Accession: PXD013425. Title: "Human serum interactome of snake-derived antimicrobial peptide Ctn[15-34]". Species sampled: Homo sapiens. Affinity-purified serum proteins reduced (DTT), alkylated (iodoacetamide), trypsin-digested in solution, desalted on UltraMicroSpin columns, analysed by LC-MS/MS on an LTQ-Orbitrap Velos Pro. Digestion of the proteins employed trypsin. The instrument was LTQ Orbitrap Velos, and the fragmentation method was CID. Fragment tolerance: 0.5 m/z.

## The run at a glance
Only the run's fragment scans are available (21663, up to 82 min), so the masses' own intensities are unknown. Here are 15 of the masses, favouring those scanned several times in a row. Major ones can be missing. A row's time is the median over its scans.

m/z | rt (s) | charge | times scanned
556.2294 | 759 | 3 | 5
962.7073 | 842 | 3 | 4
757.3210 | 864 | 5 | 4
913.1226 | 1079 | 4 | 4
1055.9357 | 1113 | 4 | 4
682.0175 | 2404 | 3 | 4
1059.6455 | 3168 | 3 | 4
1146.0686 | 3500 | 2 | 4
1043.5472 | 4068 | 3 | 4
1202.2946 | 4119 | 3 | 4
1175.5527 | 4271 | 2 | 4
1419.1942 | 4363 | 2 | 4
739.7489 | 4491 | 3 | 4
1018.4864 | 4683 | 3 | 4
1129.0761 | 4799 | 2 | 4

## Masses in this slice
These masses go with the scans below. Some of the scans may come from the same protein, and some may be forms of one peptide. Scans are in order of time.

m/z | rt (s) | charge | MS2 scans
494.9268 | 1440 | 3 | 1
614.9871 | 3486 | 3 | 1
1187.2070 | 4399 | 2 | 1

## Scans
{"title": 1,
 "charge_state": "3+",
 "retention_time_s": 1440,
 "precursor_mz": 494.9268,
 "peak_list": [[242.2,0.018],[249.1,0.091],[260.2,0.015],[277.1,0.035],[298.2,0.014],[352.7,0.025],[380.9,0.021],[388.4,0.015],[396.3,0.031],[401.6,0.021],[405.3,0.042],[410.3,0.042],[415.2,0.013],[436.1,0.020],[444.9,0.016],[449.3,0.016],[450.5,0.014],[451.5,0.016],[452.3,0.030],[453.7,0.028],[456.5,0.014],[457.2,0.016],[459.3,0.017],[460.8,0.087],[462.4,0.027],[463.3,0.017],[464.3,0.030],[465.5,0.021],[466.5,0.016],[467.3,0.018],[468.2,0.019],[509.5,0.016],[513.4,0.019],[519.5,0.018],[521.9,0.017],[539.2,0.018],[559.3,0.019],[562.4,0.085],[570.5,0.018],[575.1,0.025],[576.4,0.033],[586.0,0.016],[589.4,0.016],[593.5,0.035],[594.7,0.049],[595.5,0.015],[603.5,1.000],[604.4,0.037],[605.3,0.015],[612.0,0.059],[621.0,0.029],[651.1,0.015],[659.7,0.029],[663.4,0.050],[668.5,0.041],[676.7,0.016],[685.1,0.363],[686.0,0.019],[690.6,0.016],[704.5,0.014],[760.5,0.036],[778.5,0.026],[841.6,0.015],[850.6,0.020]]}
Candidate sequences:
- IYGNQDTSSQLKK with an M+1 precursor, 0.85
Ion assignments: [(396.3, "y7++"), (575.1, "y10++"), (685.1, "y12++"), (277.1, "b2"), (576.4, "b5"), (668.5, "b12++"), (249.1, "a2"), (603.5, "y5 or y11++")]

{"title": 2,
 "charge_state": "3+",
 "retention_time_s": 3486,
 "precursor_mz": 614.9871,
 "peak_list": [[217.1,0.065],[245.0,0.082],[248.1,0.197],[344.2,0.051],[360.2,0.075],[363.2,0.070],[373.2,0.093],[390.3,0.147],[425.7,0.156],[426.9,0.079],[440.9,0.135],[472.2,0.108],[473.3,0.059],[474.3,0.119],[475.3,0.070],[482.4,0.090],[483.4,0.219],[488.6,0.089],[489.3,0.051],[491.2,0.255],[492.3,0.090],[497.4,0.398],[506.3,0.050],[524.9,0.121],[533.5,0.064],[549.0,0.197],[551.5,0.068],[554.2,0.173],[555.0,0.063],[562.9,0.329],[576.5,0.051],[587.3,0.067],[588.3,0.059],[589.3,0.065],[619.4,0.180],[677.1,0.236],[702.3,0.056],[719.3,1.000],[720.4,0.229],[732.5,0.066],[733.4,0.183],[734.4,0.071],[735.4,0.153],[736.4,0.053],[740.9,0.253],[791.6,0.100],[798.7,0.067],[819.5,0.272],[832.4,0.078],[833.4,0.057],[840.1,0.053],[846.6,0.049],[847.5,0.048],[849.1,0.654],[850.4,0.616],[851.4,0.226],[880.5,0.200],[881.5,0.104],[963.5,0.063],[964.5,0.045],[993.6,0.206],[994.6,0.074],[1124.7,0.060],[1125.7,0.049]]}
Candidate sequences:
- YTISSALNLM(ox)QIC(cam)KGK, 0.90
Ion assignments: [(733.4, "y6"), (880.5, "y7"), (440.9, "y7++"), (993.6, "y8"), (497.4, "y8++"), (554.2, "y9++"), (850.4, "b8"), (425.7, "b8++"), (963.5, "b9"), (482.4, "b9++"), (849.1, "b15++"), (474.3, "y4-H2O"), (587.3, "y5-H2O"), (360.2, "b3-H2O"), (734.4, "y6 isotope"), (851.4, "b8 isotope"), (881.5, "y7 isotope"), (964.5, "b9 isotope"), (994.6, "y8 isotope")]

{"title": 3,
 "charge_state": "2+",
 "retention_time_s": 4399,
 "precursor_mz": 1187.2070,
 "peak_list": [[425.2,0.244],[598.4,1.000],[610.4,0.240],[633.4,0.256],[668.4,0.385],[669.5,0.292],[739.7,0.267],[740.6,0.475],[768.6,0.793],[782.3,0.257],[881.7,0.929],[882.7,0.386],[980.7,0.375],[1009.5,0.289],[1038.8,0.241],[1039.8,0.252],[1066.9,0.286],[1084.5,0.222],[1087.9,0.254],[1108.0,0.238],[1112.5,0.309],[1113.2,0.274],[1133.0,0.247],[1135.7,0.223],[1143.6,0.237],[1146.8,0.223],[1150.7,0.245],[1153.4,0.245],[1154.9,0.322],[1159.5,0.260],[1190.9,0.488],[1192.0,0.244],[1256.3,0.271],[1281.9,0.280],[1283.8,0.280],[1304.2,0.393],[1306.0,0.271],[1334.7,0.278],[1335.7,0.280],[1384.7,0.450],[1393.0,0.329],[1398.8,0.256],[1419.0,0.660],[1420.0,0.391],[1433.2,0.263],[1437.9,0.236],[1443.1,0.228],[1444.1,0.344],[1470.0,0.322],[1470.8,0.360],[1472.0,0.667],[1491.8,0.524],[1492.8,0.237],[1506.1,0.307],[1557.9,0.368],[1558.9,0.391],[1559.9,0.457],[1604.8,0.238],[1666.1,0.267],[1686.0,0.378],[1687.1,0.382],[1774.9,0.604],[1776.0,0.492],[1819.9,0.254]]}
Candidate sequences:
- VVLSSGSGPGLDLPLVLGLPLQLK with an M+1 precursor, 0.60
Ion assignments: [(598.4, "y5"), (768.6, "y7"), (881.7, "y8"), (980.7, "y9"), (1190.9, "y11"), (1304.2, "y12"), (1419.0, "y13"), (1686.0, "y16"), (1087.9, "y22++"), (1393.0, "b15"), (1491.8, "b16"), (1604.8, "b17"), (1774.9, "b19"), (882.7, "y8 isotope"), (1192.0, "y11 isotope"), (1420.0, "y13 isotope"), (1492.8, "b16 isotope"), (1687.1, "y16 isotope"), (1776.0, "b19 isotope")]

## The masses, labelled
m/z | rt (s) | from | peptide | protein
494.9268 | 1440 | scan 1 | IYGNQDTSSQLKK with an M+1 precursor | ITIH2
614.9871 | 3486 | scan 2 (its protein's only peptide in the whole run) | YTISSALNLM(ox)QIC(cam)KGK | RPP30 (rests on one peptide)
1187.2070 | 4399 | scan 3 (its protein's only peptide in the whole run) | VVLSSGSGPGLDLPLVLGLPLQLK with an M+1 precursor (uncertain) | SHBG, if the peptide is right (rests on one peptide)